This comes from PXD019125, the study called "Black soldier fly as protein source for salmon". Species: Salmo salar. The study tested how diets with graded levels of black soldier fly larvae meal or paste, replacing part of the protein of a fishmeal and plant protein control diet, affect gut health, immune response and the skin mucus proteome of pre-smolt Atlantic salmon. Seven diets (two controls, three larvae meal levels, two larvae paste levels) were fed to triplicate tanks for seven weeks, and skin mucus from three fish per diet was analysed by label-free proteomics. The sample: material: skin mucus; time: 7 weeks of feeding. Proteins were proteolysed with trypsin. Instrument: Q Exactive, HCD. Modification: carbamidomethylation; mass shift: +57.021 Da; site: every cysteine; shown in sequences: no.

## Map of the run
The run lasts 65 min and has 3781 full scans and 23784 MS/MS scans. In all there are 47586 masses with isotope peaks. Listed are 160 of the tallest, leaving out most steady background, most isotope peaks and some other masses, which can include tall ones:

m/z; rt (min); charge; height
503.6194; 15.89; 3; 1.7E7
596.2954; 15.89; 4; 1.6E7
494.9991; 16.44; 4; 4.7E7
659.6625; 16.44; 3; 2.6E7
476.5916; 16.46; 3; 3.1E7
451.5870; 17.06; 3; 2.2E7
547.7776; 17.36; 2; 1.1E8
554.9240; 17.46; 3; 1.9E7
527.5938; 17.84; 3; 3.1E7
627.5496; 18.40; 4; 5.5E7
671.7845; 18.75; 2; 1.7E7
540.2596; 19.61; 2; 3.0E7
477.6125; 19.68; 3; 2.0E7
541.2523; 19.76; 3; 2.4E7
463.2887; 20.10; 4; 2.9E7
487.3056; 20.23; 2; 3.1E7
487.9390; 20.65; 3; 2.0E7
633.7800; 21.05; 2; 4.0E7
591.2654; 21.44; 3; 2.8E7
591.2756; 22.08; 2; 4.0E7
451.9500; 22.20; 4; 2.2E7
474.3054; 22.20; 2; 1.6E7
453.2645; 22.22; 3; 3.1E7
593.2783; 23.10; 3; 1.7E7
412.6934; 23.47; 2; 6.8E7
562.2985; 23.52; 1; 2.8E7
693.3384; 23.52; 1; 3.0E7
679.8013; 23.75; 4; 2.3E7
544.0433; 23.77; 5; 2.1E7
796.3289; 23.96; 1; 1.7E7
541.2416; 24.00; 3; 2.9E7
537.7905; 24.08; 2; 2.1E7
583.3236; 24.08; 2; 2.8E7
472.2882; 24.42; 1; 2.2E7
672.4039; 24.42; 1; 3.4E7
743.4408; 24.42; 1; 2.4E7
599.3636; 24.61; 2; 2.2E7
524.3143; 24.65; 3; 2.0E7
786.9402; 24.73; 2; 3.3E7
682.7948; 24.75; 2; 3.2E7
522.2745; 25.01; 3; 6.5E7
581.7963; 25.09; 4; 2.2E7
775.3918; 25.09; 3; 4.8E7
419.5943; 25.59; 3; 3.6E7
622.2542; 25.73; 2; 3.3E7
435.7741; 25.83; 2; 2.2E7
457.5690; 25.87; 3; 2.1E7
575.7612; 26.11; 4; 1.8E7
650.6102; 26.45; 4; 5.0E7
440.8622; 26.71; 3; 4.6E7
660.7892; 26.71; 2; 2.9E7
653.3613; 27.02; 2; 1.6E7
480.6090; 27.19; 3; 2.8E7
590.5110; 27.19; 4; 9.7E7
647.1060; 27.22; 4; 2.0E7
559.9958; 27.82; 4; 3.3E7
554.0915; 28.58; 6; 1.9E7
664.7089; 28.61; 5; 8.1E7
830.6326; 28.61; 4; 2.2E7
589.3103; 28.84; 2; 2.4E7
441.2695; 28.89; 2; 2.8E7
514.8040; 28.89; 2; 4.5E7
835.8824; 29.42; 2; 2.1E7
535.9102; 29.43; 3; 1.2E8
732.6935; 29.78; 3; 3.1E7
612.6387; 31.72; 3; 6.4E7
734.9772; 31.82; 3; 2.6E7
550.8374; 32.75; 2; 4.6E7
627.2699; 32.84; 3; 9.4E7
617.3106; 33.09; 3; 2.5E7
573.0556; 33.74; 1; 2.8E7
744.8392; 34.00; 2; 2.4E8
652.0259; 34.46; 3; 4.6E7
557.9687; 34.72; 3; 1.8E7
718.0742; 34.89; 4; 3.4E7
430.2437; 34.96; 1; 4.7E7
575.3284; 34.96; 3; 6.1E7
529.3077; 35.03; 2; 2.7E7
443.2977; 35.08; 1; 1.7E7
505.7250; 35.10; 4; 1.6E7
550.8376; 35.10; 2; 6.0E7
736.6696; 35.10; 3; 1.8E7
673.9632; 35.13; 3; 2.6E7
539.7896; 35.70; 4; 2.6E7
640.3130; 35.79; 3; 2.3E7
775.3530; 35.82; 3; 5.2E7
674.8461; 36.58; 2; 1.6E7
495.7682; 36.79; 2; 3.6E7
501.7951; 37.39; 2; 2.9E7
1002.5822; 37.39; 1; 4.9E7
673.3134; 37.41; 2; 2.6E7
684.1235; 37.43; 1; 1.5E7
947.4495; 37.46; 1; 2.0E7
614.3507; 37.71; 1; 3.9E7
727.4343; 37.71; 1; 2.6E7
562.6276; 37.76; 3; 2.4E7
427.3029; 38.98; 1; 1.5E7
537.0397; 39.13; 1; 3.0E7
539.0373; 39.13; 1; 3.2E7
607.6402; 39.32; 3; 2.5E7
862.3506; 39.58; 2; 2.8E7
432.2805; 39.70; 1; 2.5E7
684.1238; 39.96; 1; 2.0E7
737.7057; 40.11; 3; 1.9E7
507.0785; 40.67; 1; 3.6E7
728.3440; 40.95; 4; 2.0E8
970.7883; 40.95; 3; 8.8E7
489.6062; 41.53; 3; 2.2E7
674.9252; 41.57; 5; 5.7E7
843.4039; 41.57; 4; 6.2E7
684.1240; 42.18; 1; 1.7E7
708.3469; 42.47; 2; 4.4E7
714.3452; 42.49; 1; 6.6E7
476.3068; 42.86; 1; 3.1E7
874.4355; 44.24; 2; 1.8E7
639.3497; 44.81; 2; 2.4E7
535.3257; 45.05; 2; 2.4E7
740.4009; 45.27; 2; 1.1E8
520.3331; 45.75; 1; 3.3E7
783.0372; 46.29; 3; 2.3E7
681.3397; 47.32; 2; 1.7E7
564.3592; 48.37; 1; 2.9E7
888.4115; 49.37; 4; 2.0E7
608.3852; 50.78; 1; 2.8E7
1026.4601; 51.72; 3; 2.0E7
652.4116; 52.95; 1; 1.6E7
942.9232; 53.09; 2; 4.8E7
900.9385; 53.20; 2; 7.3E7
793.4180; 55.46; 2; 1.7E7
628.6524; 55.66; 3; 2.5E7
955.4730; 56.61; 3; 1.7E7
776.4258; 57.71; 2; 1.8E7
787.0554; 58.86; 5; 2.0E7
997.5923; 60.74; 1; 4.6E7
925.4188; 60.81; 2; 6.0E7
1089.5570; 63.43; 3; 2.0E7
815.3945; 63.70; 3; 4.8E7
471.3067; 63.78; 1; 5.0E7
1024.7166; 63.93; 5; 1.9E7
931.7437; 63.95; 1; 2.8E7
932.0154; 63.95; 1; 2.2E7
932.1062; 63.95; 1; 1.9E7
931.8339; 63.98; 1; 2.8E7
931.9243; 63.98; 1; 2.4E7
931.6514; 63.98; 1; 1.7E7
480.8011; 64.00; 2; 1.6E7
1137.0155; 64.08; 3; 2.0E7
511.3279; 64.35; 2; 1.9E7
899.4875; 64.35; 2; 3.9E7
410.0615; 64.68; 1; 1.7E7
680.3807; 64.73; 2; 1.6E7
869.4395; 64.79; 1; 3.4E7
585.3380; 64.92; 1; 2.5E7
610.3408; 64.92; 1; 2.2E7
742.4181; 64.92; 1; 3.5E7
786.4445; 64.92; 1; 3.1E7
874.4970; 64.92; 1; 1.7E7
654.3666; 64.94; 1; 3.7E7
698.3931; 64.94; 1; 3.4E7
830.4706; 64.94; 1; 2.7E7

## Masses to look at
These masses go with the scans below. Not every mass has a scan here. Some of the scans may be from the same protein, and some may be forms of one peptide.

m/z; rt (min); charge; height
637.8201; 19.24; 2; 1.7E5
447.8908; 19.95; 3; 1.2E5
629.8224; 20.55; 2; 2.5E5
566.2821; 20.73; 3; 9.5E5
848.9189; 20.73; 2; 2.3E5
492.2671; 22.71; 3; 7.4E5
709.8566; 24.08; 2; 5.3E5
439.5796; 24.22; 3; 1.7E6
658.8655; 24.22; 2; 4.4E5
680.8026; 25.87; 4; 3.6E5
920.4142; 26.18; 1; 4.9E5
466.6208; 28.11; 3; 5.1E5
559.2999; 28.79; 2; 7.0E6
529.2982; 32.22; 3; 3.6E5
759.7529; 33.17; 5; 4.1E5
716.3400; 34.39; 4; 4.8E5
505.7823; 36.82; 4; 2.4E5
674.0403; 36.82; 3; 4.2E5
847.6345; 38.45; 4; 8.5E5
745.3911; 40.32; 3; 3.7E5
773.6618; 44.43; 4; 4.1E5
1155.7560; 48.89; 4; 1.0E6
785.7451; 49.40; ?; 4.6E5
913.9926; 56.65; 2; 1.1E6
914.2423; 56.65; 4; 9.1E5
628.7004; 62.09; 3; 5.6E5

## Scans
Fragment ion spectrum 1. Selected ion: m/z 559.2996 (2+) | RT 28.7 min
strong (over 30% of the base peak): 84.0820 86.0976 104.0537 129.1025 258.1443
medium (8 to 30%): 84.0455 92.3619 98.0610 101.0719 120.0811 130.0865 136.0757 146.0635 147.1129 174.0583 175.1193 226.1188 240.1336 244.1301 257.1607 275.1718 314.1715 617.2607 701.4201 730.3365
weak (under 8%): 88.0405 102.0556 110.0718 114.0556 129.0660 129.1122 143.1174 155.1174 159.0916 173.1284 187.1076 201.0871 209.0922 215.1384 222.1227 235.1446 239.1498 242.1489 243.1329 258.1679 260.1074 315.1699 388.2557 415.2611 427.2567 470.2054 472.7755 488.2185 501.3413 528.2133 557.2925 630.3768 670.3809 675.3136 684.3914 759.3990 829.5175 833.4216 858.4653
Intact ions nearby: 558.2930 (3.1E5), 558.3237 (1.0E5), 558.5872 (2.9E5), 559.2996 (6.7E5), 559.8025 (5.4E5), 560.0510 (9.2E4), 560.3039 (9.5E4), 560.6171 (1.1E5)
Annotated peaks: {"84.0455": "imm. E-H2O", "84.0820": "imm. K-NH3", "86.0976": "imm. L/I", "88.0405": "imm. D", "101.0719": "imm. Q", "102.0556": "imm. E", "104.0537": "imm. M", "129.1025": "y1-H2O", "130.0865": "y1-NH3", "146.0635": "a1", "147.1129": "y1", "174.0583": "b1", "201.0871": "int AE", "215.1384": "int EL-CO", "242.1489": "int IQ", "243.1329": "int EL", "244.1301": "int DK", "257.1607": "y2-H2O", "258.1443": "y2-NH3", "275.1718": "y2", "314.1715": "int AEL", "388.2557": "y3", "415.2611": "y7^2+", "427.2567": "int AELI", "470.2054": "b4-H2O", "472.7755": "y8^2+", "488.2185": "b4", "501.3413": "y4", "617.2607": "b5", "630.3768": "y5", "684.3914": "y6-NH3", "701.4201": "y6", "829.5175": "y7"}
Rank 1: (+42.01)-MDKAELIQK (0.99)

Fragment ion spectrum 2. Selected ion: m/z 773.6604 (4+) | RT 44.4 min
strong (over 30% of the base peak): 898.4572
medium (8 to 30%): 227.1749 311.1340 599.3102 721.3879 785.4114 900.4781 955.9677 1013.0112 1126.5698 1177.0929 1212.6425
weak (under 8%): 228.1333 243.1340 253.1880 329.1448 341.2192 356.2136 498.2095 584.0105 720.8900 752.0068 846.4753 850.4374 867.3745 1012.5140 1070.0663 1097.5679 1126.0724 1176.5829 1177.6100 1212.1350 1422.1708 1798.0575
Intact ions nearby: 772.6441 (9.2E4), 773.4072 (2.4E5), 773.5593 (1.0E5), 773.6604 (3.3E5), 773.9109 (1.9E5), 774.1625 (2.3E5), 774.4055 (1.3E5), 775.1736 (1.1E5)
Annotated peaks: {"227.1749": "b2", "228.1333": "int GGI", "243.1340": "int LE", "311.1340": "int EAQ-H2O", "329.1448": "int EAQ", "341.2192": "int GGII", "356.2136": "b3", "599.3102": "y15^3+", "720.8900": "y12^2+", "721.3879": "y12^2+ isotope", "785.4114": "y13^2+", "850.4374": "y7", "898.4572": "y15^2+", "955.9677": "y16^2+", "1012.5140": "y17^2+", "1013.0112": "y17^2+ isotope", "1097.5679": "y19^2+", "1126.0724": "y20^2+", "1126.5698": "y20^2+ isotope", "1176.5829": "y21^2+", "1177.0929": "y21^2+ isotope", "1212.1350": "y22^2+", "1212.6425": "y22^2+ isotope"}
Rank 1: LLEAQIATGGIIDPEESHRLPVEVAYNR at M+1 (0.90)

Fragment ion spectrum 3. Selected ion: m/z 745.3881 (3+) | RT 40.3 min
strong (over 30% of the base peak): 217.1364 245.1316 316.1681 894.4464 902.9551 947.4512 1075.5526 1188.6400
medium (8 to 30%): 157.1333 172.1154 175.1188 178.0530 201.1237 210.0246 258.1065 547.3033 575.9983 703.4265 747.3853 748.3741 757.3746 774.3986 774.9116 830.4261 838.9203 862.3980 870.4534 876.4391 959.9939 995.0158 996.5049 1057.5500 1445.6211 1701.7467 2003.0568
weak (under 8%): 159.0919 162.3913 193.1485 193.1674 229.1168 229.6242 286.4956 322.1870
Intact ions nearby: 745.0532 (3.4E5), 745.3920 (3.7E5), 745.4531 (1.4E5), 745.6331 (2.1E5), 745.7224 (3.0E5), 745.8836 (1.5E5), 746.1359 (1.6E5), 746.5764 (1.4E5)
Annotated peaks: {"175.1188": "y1", "217.1364": "a2", "245.1316": "b2", "258.1065": "int QE", "316.1681": "b3", "547.3033": "y4", "747.3853": "y6", "774.3986": "y13^2+", "830.4261": "y14-NH3^2+", "838.9203": "y14^2+", "876.4391": "y7", "894.4464": "y15-NH3^2+", "902.9551": "y15^2+", "947.4512": "y8", "995.0158": "y17^2+", "1057.5500": "y9-H2O", "1075.5526": "y9", "1188.6400": "y10"}
Rank 1: MLAIQEACKLKAEAEMLQR at M+1 (0.99)

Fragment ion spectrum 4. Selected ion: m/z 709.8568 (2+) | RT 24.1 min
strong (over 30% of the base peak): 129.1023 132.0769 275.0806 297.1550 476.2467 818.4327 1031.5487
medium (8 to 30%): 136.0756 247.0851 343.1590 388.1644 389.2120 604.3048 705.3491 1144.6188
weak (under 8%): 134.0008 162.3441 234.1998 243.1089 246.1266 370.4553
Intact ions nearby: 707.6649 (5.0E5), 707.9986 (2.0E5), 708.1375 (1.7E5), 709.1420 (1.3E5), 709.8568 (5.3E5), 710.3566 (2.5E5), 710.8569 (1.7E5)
Annotated peaks: {"129.1023": "y1-H2O", "243.1089": "int NQ", "247.0851": "a2", "275.0806": "b2", "388.1644": "b3", "389.2120": "y3", "476.2467": "y4", "604.3048": "y5", "705.3491": "y6", "818.4327": "y7", "1031.5487": "y10", "1144.6188": "y11"}
Rank 1: NCIGGVLTQSNQK (0.99)

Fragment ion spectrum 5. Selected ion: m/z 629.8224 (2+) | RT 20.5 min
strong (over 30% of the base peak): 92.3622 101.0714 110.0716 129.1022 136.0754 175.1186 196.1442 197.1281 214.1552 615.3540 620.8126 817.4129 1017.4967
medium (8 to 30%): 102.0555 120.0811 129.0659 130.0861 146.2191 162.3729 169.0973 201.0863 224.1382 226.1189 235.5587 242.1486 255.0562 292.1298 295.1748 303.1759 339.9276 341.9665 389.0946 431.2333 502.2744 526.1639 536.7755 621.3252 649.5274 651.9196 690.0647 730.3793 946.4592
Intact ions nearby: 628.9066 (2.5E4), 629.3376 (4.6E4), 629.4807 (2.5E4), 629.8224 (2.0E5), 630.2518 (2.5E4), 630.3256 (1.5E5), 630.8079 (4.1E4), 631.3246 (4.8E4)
Annotated peaks: {"101.0714": "a1", "102.0555": "imm. E", "175.1186": "y1", "201.0863": "int AE", "214.1552": "a2", "224.1382": "b2-H2O", "242.1486": "b2", "295.1748": "b3-H2O", "303.1759": "y2", "431.2333": "y3", "502.2744": "y4", "615.3540": "y5", "620.8126": "prec-H2O^2+", "730.3793": "y6", "817.4129": "y7", "946.4592": "y8", "1017.4967": "y9"}
Rank 1: QIAESDLAQQR (0.99)

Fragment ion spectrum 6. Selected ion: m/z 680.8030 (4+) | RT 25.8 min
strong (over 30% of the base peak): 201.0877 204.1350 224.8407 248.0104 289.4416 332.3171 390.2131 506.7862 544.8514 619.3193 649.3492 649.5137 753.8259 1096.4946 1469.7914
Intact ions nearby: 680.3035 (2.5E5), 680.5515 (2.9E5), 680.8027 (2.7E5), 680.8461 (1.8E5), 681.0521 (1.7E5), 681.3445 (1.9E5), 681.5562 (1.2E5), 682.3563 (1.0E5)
Annotated peaks: {"201.0877": "b2", "204.1350": "y2", "390.2131": "y3", "619.3193": "y6", "753.8259": "y14^2+"}
Rank 1: AEGNSRFTYSVTEDGCTSHTGAWGK at M+2 (0.60)

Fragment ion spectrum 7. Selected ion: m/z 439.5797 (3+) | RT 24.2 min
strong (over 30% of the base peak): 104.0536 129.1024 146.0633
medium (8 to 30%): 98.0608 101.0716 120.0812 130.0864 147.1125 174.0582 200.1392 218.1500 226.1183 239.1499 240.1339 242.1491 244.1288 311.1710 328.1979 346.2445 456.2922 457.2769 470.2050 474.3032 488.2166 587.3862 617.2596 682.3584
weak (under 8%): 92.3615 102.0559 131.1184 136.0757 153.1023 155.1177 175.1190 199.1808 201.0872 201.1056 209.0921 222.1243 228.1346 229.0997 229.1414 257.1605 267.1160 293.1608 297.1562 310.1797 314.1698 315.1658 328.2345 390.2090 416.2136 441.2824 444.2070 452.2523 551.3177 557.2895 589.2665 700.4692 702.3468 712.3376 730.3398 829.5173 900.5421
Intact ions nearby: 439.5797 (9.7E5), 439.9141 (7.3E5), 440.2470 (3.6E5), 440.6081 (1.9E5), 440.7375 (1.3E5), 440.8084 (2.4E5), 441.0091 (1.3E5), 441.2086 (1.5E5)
Against scan 1, this peptide measures about 199.13 Da heavier. Recurring here: that scan's b1, b4, b5 and y1. Shifted by that mass: scan 1's y2 to 474.3032 (y4 here), y3 to 587.3862 (y5 here), y4 to 700.4692 (y6 here), y5 to 829.5173 (y7 here), y6 to 900.5421 (y8 here).
Annotated peaks: {"101.0716": "imm. Q", "102.0559": "imm. E", "104.0536": "imm. M", "129.1024": "y1-H2O", "130.0864": "y1-NH3", "146.0633": "a1", "147.1125": "y1", "174.0582": "b1", "200.1392": "y2-H2O", "201.0872": "int AE", "209.0921": "b3^2+", "218.1500": "y2", "229.1414": "y4-NH3^2+", "242.1491": "int IQ", "244.1288": "int DK", "257.1605": "int QK", "314.1698": "int AEL", "315.1658": "int DKA", "328.1979": "int QKA", "328.2345": "y3-H2O", "346.2445": "y3", "441.2824": "int IQKA", "444.2070": "int DKAE", "456.2922": "y4-H2O", "457.2769": "y4-NH3", "470.2050": "b4-H2O", "474.3032": "y4", "488.2166": "b4", "587.3862": "y5", "589.2665": "a5", "617.2596": "b5", "700.4692": "y6", "702.3468": "a6", "712.3376": "b6-H2O", "730.3398": "b6", "829.5173": "y7", "900.5421": "y8"}
Rank 1: (+42.01)-MDKAELIQKAK (0.99)

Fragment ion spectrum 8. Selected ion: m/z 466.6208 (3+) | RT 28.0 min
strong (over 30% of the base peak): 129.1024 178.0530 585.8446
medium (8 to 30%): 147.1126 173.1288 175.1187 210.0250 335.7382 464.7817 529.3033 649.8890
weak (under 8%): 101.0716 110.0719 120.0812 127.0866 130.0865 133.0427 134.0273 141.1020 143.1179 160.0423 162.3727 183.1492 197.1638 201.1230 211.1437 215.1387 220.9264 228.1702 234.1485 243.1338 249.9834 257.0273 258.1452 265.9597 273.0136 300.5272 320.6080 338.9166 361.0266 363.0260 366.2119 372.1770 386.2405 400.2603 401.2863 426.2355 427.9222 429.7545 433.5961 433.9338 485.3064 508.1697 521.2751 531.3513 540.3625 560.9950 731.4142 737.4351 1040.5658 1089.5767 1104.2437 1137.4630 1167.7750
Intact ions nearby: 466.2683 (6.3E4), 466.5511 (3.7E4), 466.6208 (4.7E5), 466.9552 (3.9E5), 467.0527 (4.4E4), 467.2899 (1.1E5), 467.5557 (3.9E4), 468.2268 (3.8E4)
Annotated peaks: {"175.1187": "y1", "211.1437": "b2-NH3", "228.1702": "b2", "335.7382": "y5^2+", "372.1770": "int IEE", "400.2603": "y6^2+", "401.2863": "y3", "433.5961": "y10^3+", "433.9338": "y10^3+ isotope", "464.7817": "y7^2+", "529.3033": "y8^2+", "540.3625": "y4-NH3", "585.8446": "y9^2+", "649.8890": "y10^2+", "1040.5658": "y8-NH3"}
Rank 1: VKIEEEIRIIR (0.99)

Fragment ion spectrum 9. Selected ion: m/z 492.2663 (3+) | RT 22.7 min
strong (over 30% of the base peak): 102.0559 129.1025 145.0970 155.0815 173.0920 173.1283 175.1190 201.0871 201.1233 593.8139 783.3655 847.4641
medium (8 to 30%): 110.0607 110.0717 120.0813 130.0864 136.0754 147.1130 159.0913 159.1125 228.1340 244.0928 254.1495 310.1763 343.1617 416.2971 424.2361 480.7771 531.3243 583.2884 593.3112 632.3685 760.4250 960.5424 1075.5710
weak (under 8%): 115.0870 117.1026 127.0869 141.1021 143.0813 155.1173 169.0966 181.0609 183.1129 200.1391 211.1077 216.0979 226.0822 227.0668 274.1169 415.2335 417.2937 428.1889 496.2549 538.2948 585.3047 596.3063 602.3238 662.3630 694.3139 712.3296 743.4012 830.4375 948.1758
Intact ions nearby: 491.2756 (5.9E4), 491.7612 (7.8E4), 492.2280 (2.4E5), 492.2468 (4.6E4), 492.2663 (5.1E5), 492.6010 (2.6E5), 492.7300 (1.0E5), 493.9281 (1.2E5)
Annotated peaks: {"145.0970": "a2", "155.0815": "b2-H2O", "173.0920": "b2", "173.1283": "int TV-CO", "175.1190": "y1", "183.1129": "int TV-H2O", "200.1391": "y3-NH3^2+", "201.1233": "int TV", "216.0979": "int SQ", "228.1340": "int VQ", "244.0928": "int QD", "254.1495": "b3-H2O", "343.1617": "int VQD", "415.2335": "y7-H2O^2+", "416.2971": "y3", "424.2361": "y7^2+", "480.7771": "y8^2+", "531.3243": "y4", "538.2948": "y9^2+", "593.3112": "y10-H2O^2+", "593.8139": "y10-NH3^2+", "602.3238": "y10^2+", "632.3685": "y5", "743.4012": "y6-NH3", "760.4250": "y6", "830.4375": "y7-NH3", "847.4641": "y7", "960.5424": "y8", "1075.5710": "y9"}
Rank 1: ATVQDLSQTDKLR (0.99)

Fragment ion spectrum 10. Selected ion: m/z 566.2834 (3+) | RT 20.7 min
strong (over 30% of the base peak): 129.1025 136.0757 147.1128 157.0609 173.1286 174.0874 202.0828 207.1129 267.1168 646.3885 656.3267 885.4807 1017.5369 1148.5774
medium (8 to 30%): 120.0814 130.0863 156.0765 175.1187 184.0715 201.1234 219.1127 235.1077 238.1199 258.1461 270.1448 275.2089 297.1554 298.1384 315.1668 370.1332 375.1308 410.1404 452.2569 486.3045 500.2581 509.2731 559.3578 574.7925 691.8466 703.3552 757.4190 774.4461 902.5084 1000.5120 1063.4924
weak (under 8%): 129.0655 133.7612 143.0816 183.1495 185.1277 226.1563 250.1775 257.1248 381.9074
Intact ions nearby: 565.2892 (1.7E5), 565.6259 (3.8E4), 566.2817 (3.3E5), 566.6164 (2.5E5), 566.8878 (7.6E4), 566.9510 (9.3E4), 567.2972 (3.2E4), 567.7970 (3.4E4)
Annotated peaks: {"129.1025": "y1-H2O", "130.0863": "y1-NH3", "136.0757": "imm. Y", "147.1128": "y1", "173.1286": "int SI-CO", "174.0874": "a2", "184.0715": "b2-H2O", "185.1277": "int IA", "201.1234": "int SI", "202.0828": "b2", "207.1129": "int AY-CO", "235.1077": "int AY", "257.1248": "int QQ", "275.2089": "y2", "297.1554": "b3-H2O", "298.1384": "b3-NH3", "315.1668": "b3", "410.1404": "int YMD", "509.2731": "y9^2+", "559.3578": "y5", "574.7925": "y10^2+", "646.3885": "y6", "656.3267": "y11^2+", "691.8466": "y12^2+", "757.4190": "y7-NH3", "774.4461": "y7", "885.4807": "y8-NH3", "902.5084": "y8", "1000.5120": "y9-NH3", "1017.5369": "y9", "1148.5774": "y10"}
Rank 1: NSIAYMDQQSGNLKK (0.99)

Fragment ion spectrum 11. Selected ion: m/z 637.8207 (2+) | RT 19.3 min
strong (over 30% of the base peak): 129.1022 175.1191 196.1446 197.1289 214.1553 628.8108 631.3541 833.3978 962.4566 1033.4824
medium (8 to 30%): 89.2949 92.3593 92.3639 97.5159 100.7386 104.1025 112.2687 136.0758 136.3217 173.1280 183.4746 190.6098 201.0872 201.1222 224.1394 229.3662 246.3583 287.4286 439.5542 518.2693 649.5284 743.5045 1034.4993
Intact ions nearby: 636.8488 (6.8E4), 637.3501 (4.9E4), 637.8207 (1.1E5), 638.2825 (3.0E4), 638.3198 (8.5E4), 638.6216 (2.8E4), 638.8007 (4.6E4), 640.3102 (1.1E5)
Annotated peaks: {"173.1280": "int LS-CO", "175.1191": "y1", "201.0872": "int AE", "201.1222": "int LS", "214.1553": "a2", "224.1394": "b2-H2O", "518.2693": "y4", "628.8108": "prec-H2O^2+", "631.3541": "y5", "962.4566": "y8", "1033.4824": "y9"}
Rank 1: QIAESDLSQQR (0.99)

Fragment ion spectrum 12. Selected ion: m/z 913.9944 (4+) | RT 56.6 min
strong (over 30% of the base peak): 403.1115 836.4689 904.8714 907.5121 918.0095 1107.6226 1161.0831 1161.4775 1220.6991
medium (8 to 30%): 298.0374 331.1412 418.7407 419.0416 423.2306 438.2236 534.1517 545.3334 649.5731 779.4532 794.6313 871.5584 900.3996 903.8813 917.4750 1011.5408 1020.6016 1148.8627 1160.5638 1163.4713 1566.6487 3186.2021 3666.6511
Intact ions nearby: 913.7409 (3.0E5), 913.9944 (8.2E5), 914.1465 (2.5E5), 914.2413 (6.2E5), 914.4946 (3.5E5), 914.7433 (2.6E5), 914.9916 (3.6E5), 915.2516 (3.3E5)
Annotated peaks: {"418.7407": "y8^2+", "438.2236": "b9-H2O^2+", "545.3334": "y5", "779.4532": "y7", "836.4689": "y8", "907.5121": "y9", "917.4750": "b19^2+", "1020.6016": "y10", "1107.6226": "y11", "1220.6991": "y12"}
Rank 1: HVGDLGNVTAAADSVAKINIQDEILSLAGPHSIIGR at M+1 (0.60)

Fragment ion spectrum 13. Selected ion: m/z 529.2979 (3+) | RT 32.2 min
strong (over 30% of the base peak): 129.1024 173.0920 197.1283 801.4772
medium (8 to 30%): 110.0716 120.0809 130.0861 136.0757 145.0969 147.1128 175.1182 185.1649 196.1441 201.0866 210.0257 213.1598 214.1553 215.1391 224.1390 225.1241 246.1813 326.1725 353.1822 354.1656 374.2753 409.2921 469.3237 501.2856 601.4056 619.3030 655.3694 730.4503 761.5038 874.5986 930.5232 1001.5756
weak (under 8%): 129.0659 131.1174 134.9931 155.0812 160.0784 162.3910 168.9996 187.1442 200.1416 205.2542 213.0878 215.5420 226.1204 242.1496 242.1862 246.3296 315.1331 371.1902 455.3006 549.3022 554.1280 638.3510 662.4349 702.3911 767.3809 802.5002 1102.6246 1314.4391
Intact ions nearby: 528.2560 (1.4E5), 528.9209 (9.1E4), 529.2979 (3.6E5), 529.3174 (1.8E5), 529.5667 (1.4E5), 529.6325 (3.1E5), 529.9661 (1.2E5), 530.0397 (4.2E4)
Annotated peaks: {"129.1024": "y1-H2O", "130.0861": "y1-NH3", "147.1128": "y1", "214.1553": "a2", "224.1390": "b2-H2O", "225.1241": "b2-NH3", "242.1496": "b2", "246.1813": "y2", "353.1822": "b3-H2O", "354.1656": "b3-NH3", "371.1902": "b3", "374.2753": "y3", "455.3006": "int NLKV", "501.2856": "y9^2+", "601.4056": "y5", "638.3510": "b6-H2O", "730.4503": "y6", "767.3809": "b7-H2O", "801.4772": "y7", "930.5232": "y8", "1001.5756": "y9", "1102.6246": "y10"}
Rank 1: QLEITAEAENLKVK (0.99)

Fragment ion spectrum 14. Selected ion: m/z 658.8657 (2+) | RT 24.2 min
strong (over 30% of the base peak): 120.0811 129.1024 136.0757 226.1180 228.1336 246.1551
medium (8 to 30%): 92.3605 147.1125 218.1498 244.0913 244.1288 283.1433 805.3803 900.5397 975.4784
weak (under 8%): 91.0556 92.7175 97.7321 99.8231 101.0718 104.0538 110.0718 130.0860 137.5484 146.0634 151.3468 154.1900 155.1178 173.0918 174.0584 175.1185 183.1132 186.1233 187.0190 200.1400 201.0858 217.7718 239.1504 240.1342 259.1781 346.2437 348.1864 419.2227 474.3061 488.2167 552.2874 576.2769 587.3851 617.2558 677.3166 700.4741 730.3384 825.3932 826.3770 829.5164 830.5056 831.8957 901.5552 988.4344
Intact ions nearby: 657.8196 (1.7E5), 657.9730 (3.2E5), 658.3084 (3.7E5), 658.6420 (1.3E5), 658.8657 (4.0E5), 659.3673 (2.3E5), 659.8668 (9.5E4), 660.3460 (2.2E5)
The same neutral mass as scan 7, in a different charge state and at about the same time. Shared peaks include scan 7's y1, y2, y3, y4, y5, y6, y7 and y8.
Annotated peaks: {"101.0718": "imm. Q", "104.0538": "imm. M", "129.1024": "y1-H2O", "130.0860": "y1-NH3", "146.0634": "a1", "147.1125": "y1", "174.0584": "b1", "200.1400": "y2-H2O", "218.1498": "y2", "346.2437": "y3", "474.3061": "y4", "488.2167": "b4", "587.3851": "y5", "617.2558": "b5", "700.4741": "y6", "730.3384": "b6", "829.5164": "y7", "900.5397": "y8"}
Rank 1: (+42.01)-MDKAELIQKAK (0.99)

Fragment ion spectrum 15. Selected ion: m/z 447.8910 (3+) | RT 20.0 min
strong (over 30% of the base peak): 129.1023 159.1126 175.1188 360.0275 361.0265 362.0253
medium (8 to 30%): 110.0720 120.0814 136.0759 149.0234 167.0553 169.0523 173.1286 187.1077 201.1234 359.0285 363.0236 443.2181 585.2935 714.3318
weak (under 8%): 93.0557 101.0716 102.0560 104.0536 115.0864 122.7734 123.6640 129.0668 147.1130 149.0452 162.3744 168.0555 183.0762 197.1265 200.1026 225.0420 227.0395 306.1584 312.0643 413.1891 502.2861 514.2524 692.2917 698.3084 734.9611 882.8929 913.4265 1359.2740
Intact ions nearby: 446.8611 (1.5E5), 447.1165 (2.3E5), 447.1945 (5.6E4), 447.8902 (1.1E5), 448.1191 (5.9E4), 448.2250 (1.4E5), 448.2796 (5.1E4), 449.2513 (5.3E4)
Annotated peaks: {"101.0716": "imm. Q", "102.0560": "imm. E", "104.0536": "imm. M", "110.0720": "imm. H", "173.1286": "a2", "175.1188": "y1", "201.1234": "b2", "306.1584": "y2", "413.1891": "y7-NH3^2+", "443.2181": "y3", "514.2524": "y4", "585.2935": "y5", "714.3318": "y6", "913.4265": "y8"}
Rank 1: LSVEAQEAAHMR (0.99)

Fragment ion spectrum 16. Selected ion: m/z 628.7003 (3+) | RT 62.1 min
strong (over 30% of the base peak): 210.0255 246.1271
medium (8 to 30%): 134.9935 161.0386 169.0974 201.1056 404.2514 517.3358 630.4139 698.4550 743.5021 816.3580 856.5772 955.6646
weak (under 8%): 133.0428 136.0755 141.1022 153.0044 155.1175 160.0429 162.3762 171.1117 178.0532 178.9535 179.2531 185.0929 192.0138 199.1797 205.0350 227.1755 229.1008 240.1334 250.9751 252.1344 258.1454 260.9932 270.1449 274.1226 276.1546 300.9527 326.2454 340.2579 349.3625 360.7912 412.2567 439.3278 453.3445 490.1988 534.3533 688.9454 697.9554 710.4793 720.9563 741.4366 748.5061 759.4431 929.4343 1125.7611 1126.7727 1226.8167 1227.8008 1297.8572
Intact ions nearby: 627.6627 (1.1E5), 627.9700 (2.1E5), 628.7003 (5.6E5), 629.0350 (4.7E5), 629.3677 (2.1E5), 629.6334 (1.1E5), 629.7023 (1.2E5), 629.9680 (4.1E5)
Annotated peaks: {"133.0428": "a1", "141.1022": "int PA-CO", "169.0974": "int PA", "171.1117": "int GL", "199.1797": "int LL-CO", "227.1755": "int LL", "246.1271": "a2", "252.1344": "int PAT-H2O", "258.1454": "y2-H2O", "270.1449": "int PAT", "274.1226": "b2", "276.1546": "y2", "326.2454": "int LVL", "340.2579": "int LLL", "404.2514": "y3", "439.3278": "int LVLL", "453.3445": "int LLLL", "490.1988": "b4", "517.3358": "y4", "630.4139": "y5", "688.9454": "y13-H2O^2+", "697.9554": "y13^2+", "743.5021": "y6", "816.3580": "b8", "856.5772": "y7", "929.4343": "b9", "955.6646": "y8", "1125.7611": "y10", "1226.8167": "y11", "1297.8572": "y12"}
Rank 1: CITDPATGLVLLLLKEK (0.99)

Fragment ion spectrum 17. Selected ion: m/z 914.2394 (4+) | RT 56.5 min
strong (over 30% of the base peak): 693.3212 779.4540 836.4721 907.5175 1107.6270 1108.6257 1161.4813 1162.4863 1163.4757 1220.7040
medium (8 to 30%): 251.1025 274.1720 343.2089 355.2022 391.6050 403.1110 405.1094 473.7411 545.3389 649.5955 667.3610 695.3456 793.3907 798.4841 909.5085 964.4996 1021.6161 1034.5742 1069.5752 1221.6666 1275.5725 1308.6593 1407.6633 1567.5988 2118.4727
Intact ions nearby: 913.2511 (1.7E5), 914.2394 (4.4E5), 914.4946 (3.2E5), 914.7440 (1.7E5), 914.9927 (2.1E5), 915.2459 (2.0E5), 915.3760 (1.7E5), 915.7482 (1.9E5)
Annotated peaks: {"473.7411": "b10-H2O^2+", "545.3389": "y5", "693.3212": "b7", "695.3456": "b15-H2O^2+", "779.4540": "y7", "836.4721": "y8", "907.5175": "y9", "964.4996": "b10", "1107.6270": "y11", "1108.6257": "y11 isotope", "1220.7040": "y12", "1308.6593": "b26-NH3^2+", "1407.6633": "b15"}
Rank 1: HVGDLGNVTAAADSVAKIN(+0.98)IQDEILSLAGPHSIIGR at M+1 (0.40) or HVGDLGNVTAAADSVAKINIQDEILSLAGPHSIIGR at M+2 (0.30) or HVGDLGNVTAAADSVAKINIQ(+0.98)DEILSLAGPHSIIGR at M+1 (0.10) or HVGDLGN(+0.98)VTAAADSVAKINIQDEILSLAGPHSIIGR at M+1 (0.10)
The extra dalton could be deamidation or an isotope peak.

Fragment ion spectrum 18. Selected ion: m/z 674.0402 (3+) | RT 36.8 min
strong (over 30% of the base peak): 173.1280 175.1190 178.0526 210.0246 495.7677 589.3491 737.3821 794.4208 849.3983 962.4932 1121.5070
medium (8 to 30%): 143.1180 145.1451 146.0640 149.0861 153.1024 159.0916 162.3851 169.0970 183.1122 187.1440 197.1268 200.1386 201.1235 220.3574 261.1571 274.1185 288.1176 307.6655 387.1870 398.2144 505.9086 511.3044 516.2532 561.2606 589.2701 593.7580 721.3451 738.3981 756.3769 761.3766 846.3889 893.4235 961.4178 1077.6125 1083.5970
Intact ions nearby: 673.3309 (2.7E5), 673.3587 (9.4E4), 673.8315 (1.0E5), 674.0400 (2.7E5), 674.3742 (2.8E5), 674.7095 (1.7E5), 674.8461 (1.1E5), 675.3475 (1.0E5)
Annotated peaks: {"173.1280": "a2", "183.1122": "b2-H2O", "201.1235": "b2", "261.1571": "y2", "387.1870": "int VSEA", "398.2144": "y3", "511.3044": "y4", "737.3821": "y6", "794.4208": "y7", "1077.6125": "y10"}
Rank 1: LSVSEAVKEGLIGPELHNK (0.90)

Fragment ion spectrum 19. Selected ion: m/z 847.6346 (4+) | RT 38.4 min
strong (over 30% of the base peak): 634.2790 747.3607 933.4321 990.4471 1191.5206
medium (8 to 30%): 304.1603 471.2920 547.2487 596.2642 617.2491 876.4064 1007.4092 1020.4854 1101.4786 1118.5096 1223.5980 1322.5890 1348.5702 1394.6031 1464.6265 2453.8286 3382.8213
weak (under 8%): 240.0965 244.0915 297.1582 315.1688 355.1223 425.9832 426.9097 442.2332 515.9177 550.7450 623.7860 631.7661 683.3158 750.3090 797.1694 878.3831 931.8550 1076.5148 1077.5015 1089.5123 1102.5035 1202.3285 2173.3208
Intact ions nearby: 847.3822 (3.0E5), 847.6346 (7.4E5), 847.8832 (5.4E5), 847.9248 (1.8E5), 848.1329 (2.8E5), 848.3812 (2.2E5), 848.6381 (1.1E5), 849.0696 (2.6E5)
Annotated peaks: {"244.0915": "int NE", "297.1582": "int LSN-H2O", "304.1603": "y2", "315.1688": "int LSN", "442.2332": "b4", "547.2487": "y4", "550.7450": "y10-H2O^2+", "596.2642": "b10^2+", "617.2491": "y5-NH3", "634.2790": "y5", "747.3607": "y6", "876.4064": "y7", "933.4321": "y8", "990.4471": "y9", "1076.5148": "b9", "1089.5123": "y20-H2O^2+", "1101.4786": "y10-NH3", "1118.5096": "y10", "1191.5206": "b10", "1322.5890": "b11", "1464.6265": "b13"}
Rank 1: LAEQAERYDDMAASMKEVTEQGGELSNEER at M+1 (0.90)

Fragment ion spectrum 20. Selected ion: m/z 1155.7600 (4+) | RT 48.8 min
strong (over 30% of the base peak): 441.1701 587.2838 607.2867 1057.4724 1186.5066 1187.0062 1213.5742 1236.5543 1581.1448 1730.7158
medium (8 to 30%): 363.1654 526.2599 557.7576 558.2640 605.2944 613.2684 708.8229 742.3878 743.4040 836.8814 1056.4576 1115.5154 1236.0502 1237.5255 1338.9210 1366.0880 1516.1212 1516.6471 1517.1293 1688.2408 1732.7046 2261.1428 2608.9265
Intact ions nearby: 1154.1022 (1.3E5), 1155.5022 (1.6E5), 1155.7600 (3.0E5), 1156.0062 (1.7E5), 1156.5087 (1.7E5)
Annotated peaks: {"363.1654": "b3", "441.1701": "int PDNN", "557.7576": "y8^2+", "558.2640": "y13^3+", "587.2838": "b5-H2O", "605.2944": "b5", "607.2867": "y9^2+", "742.3878": "y5", "836.8814": "y13^2+", "1056.4576": "y17^2+", "1186.5066": "y19^2+", "1187.0062": "y19^2+ isotope", "1213.5742": "y9", "1236.0502": "y20^2+", "1236.5543": "y20^2+ isotope", "1516.1212": "y25^2+", "1730.7158": "y30^2+"}
Rank 1: QFSLEPDNNISGGVEGEDCVVMESNTHAWSDVPCDFTYRR at M+2 (0.80)

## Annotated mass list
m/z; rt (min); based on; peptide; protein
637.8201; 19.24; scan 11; QIAESDLSQQR; a variant or close relative of Plectin (A0ABM3ERL3)
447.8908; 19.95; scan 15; LSVEAQEAAHMR; Plectin (A0ABM3ERL3)
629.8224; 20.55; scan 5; QIAESDLAQQR; Plectin (A0ABM3ERL3)
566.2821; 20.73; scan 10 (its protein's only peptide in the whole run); NSIAYMDQQSGNLKK; Collagen alpha-1(I) chain (A0A1S3R8F9) (rests on one peptide)
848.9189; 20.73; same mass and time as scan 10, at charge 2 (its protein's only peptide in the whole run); NSIAYMDQQSGNLKK; Collagen alpha-1(I) chain (A0A1S3R8F9) (rests on one peptide)
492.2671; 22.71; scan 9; ATVQDLSQTDKLR; Plectin (A0ABM3ERL3)
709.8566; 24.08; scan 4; NCIGGVLTQSNQK; Plectin (A0ABM3ERL3)
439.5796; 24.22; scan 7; (+42.01)-MDKAELIQKAK; 14-3-3 protein theta (B5XDE4)
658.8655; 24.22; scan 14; (+42.01)-MDKAELIQKAK; 14-3-3 protein theta (B5XDE4)
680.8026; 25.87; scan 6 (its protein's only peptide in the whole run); AEGNSRFTYSVTEDGCTSHTGAWGK at M+2 (uncertain); Collagen alpha-1(I) chain (A0A1S3R8F9), if the peptide is right (rests on one peptide)
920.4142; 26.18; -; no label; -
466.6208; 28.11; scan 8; VKIEEEIRIIR; Plectin (A0ABM3ERL3)
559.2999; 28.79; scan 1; (+42.01)-MDKAELIQK; 14-3-3 protein theta (B5XDE4)
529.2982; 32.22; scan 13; QLEITAEAENLKVK; Plectin (A0ABM3ERL3)
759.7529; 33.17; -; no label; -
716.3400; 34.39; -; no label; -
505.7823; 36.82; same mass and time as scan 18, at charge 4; LSVSEAVKEGLIGPELHNK; Plectin (A0ABM3ERL3)
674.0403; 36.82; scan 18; LSVSEAVKEGLIGPELHNK; Plectin (A0ABM3ERL3)
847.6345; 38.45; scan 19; LAEQAERYDDMAASMKEVTEQGGELSNEER at M+1; 14-3-3 protein theta (B5XDE4)
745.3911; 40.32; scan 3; MLAIQEACKLKAEAEMLQR at M+1; Plectin (A0ABM3ERL3)
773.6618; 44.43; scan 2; LLEAQIATGGIIDPEESHRLPVEVAYNR at M+1; Plectin (A0ABM3ERL3)
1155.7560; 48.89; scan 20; QFSLEPDNNISGGVEGEDCVVMESNTHAWSDVPCDFTYRR at M+2 (uncertain); C type lectin receptor B isoform X1 (A0ABM3ERE1), if the peptide is right
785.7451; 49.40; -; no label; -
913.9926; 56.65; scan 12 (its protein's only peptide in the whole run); HVGDLGNVTAAADSVAKINIQDEILSLAGPHSIIGR at M+1 (uncertain); SODC, if the peptide is right (rests on one peptide)
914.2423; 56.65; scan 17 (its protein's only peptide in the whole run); HVGDLGNVTAAADSVAKIN(+0.98)IQDEILSLAGPHSIIGR at M+1 (uncertain); SODC (rests on one peptide)
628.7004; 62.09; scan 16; CITDPATGLVLLLLKEK; Plectin (A0ABM3ERL3)

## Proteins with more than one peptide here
- Scans 1, 7, 14 and 19: 3 peptides of 14-3-3 protein theta (1433B, B5XDE4). These scans cover residues 1-41 of its 250 residues.
- Scans 2, 3, 4, 5, 8, 9, 11, 13, 15, 16 and 18: 11 peptides of Plectin (LOC106605061, A0ABM3ERL3) or of its close relatives.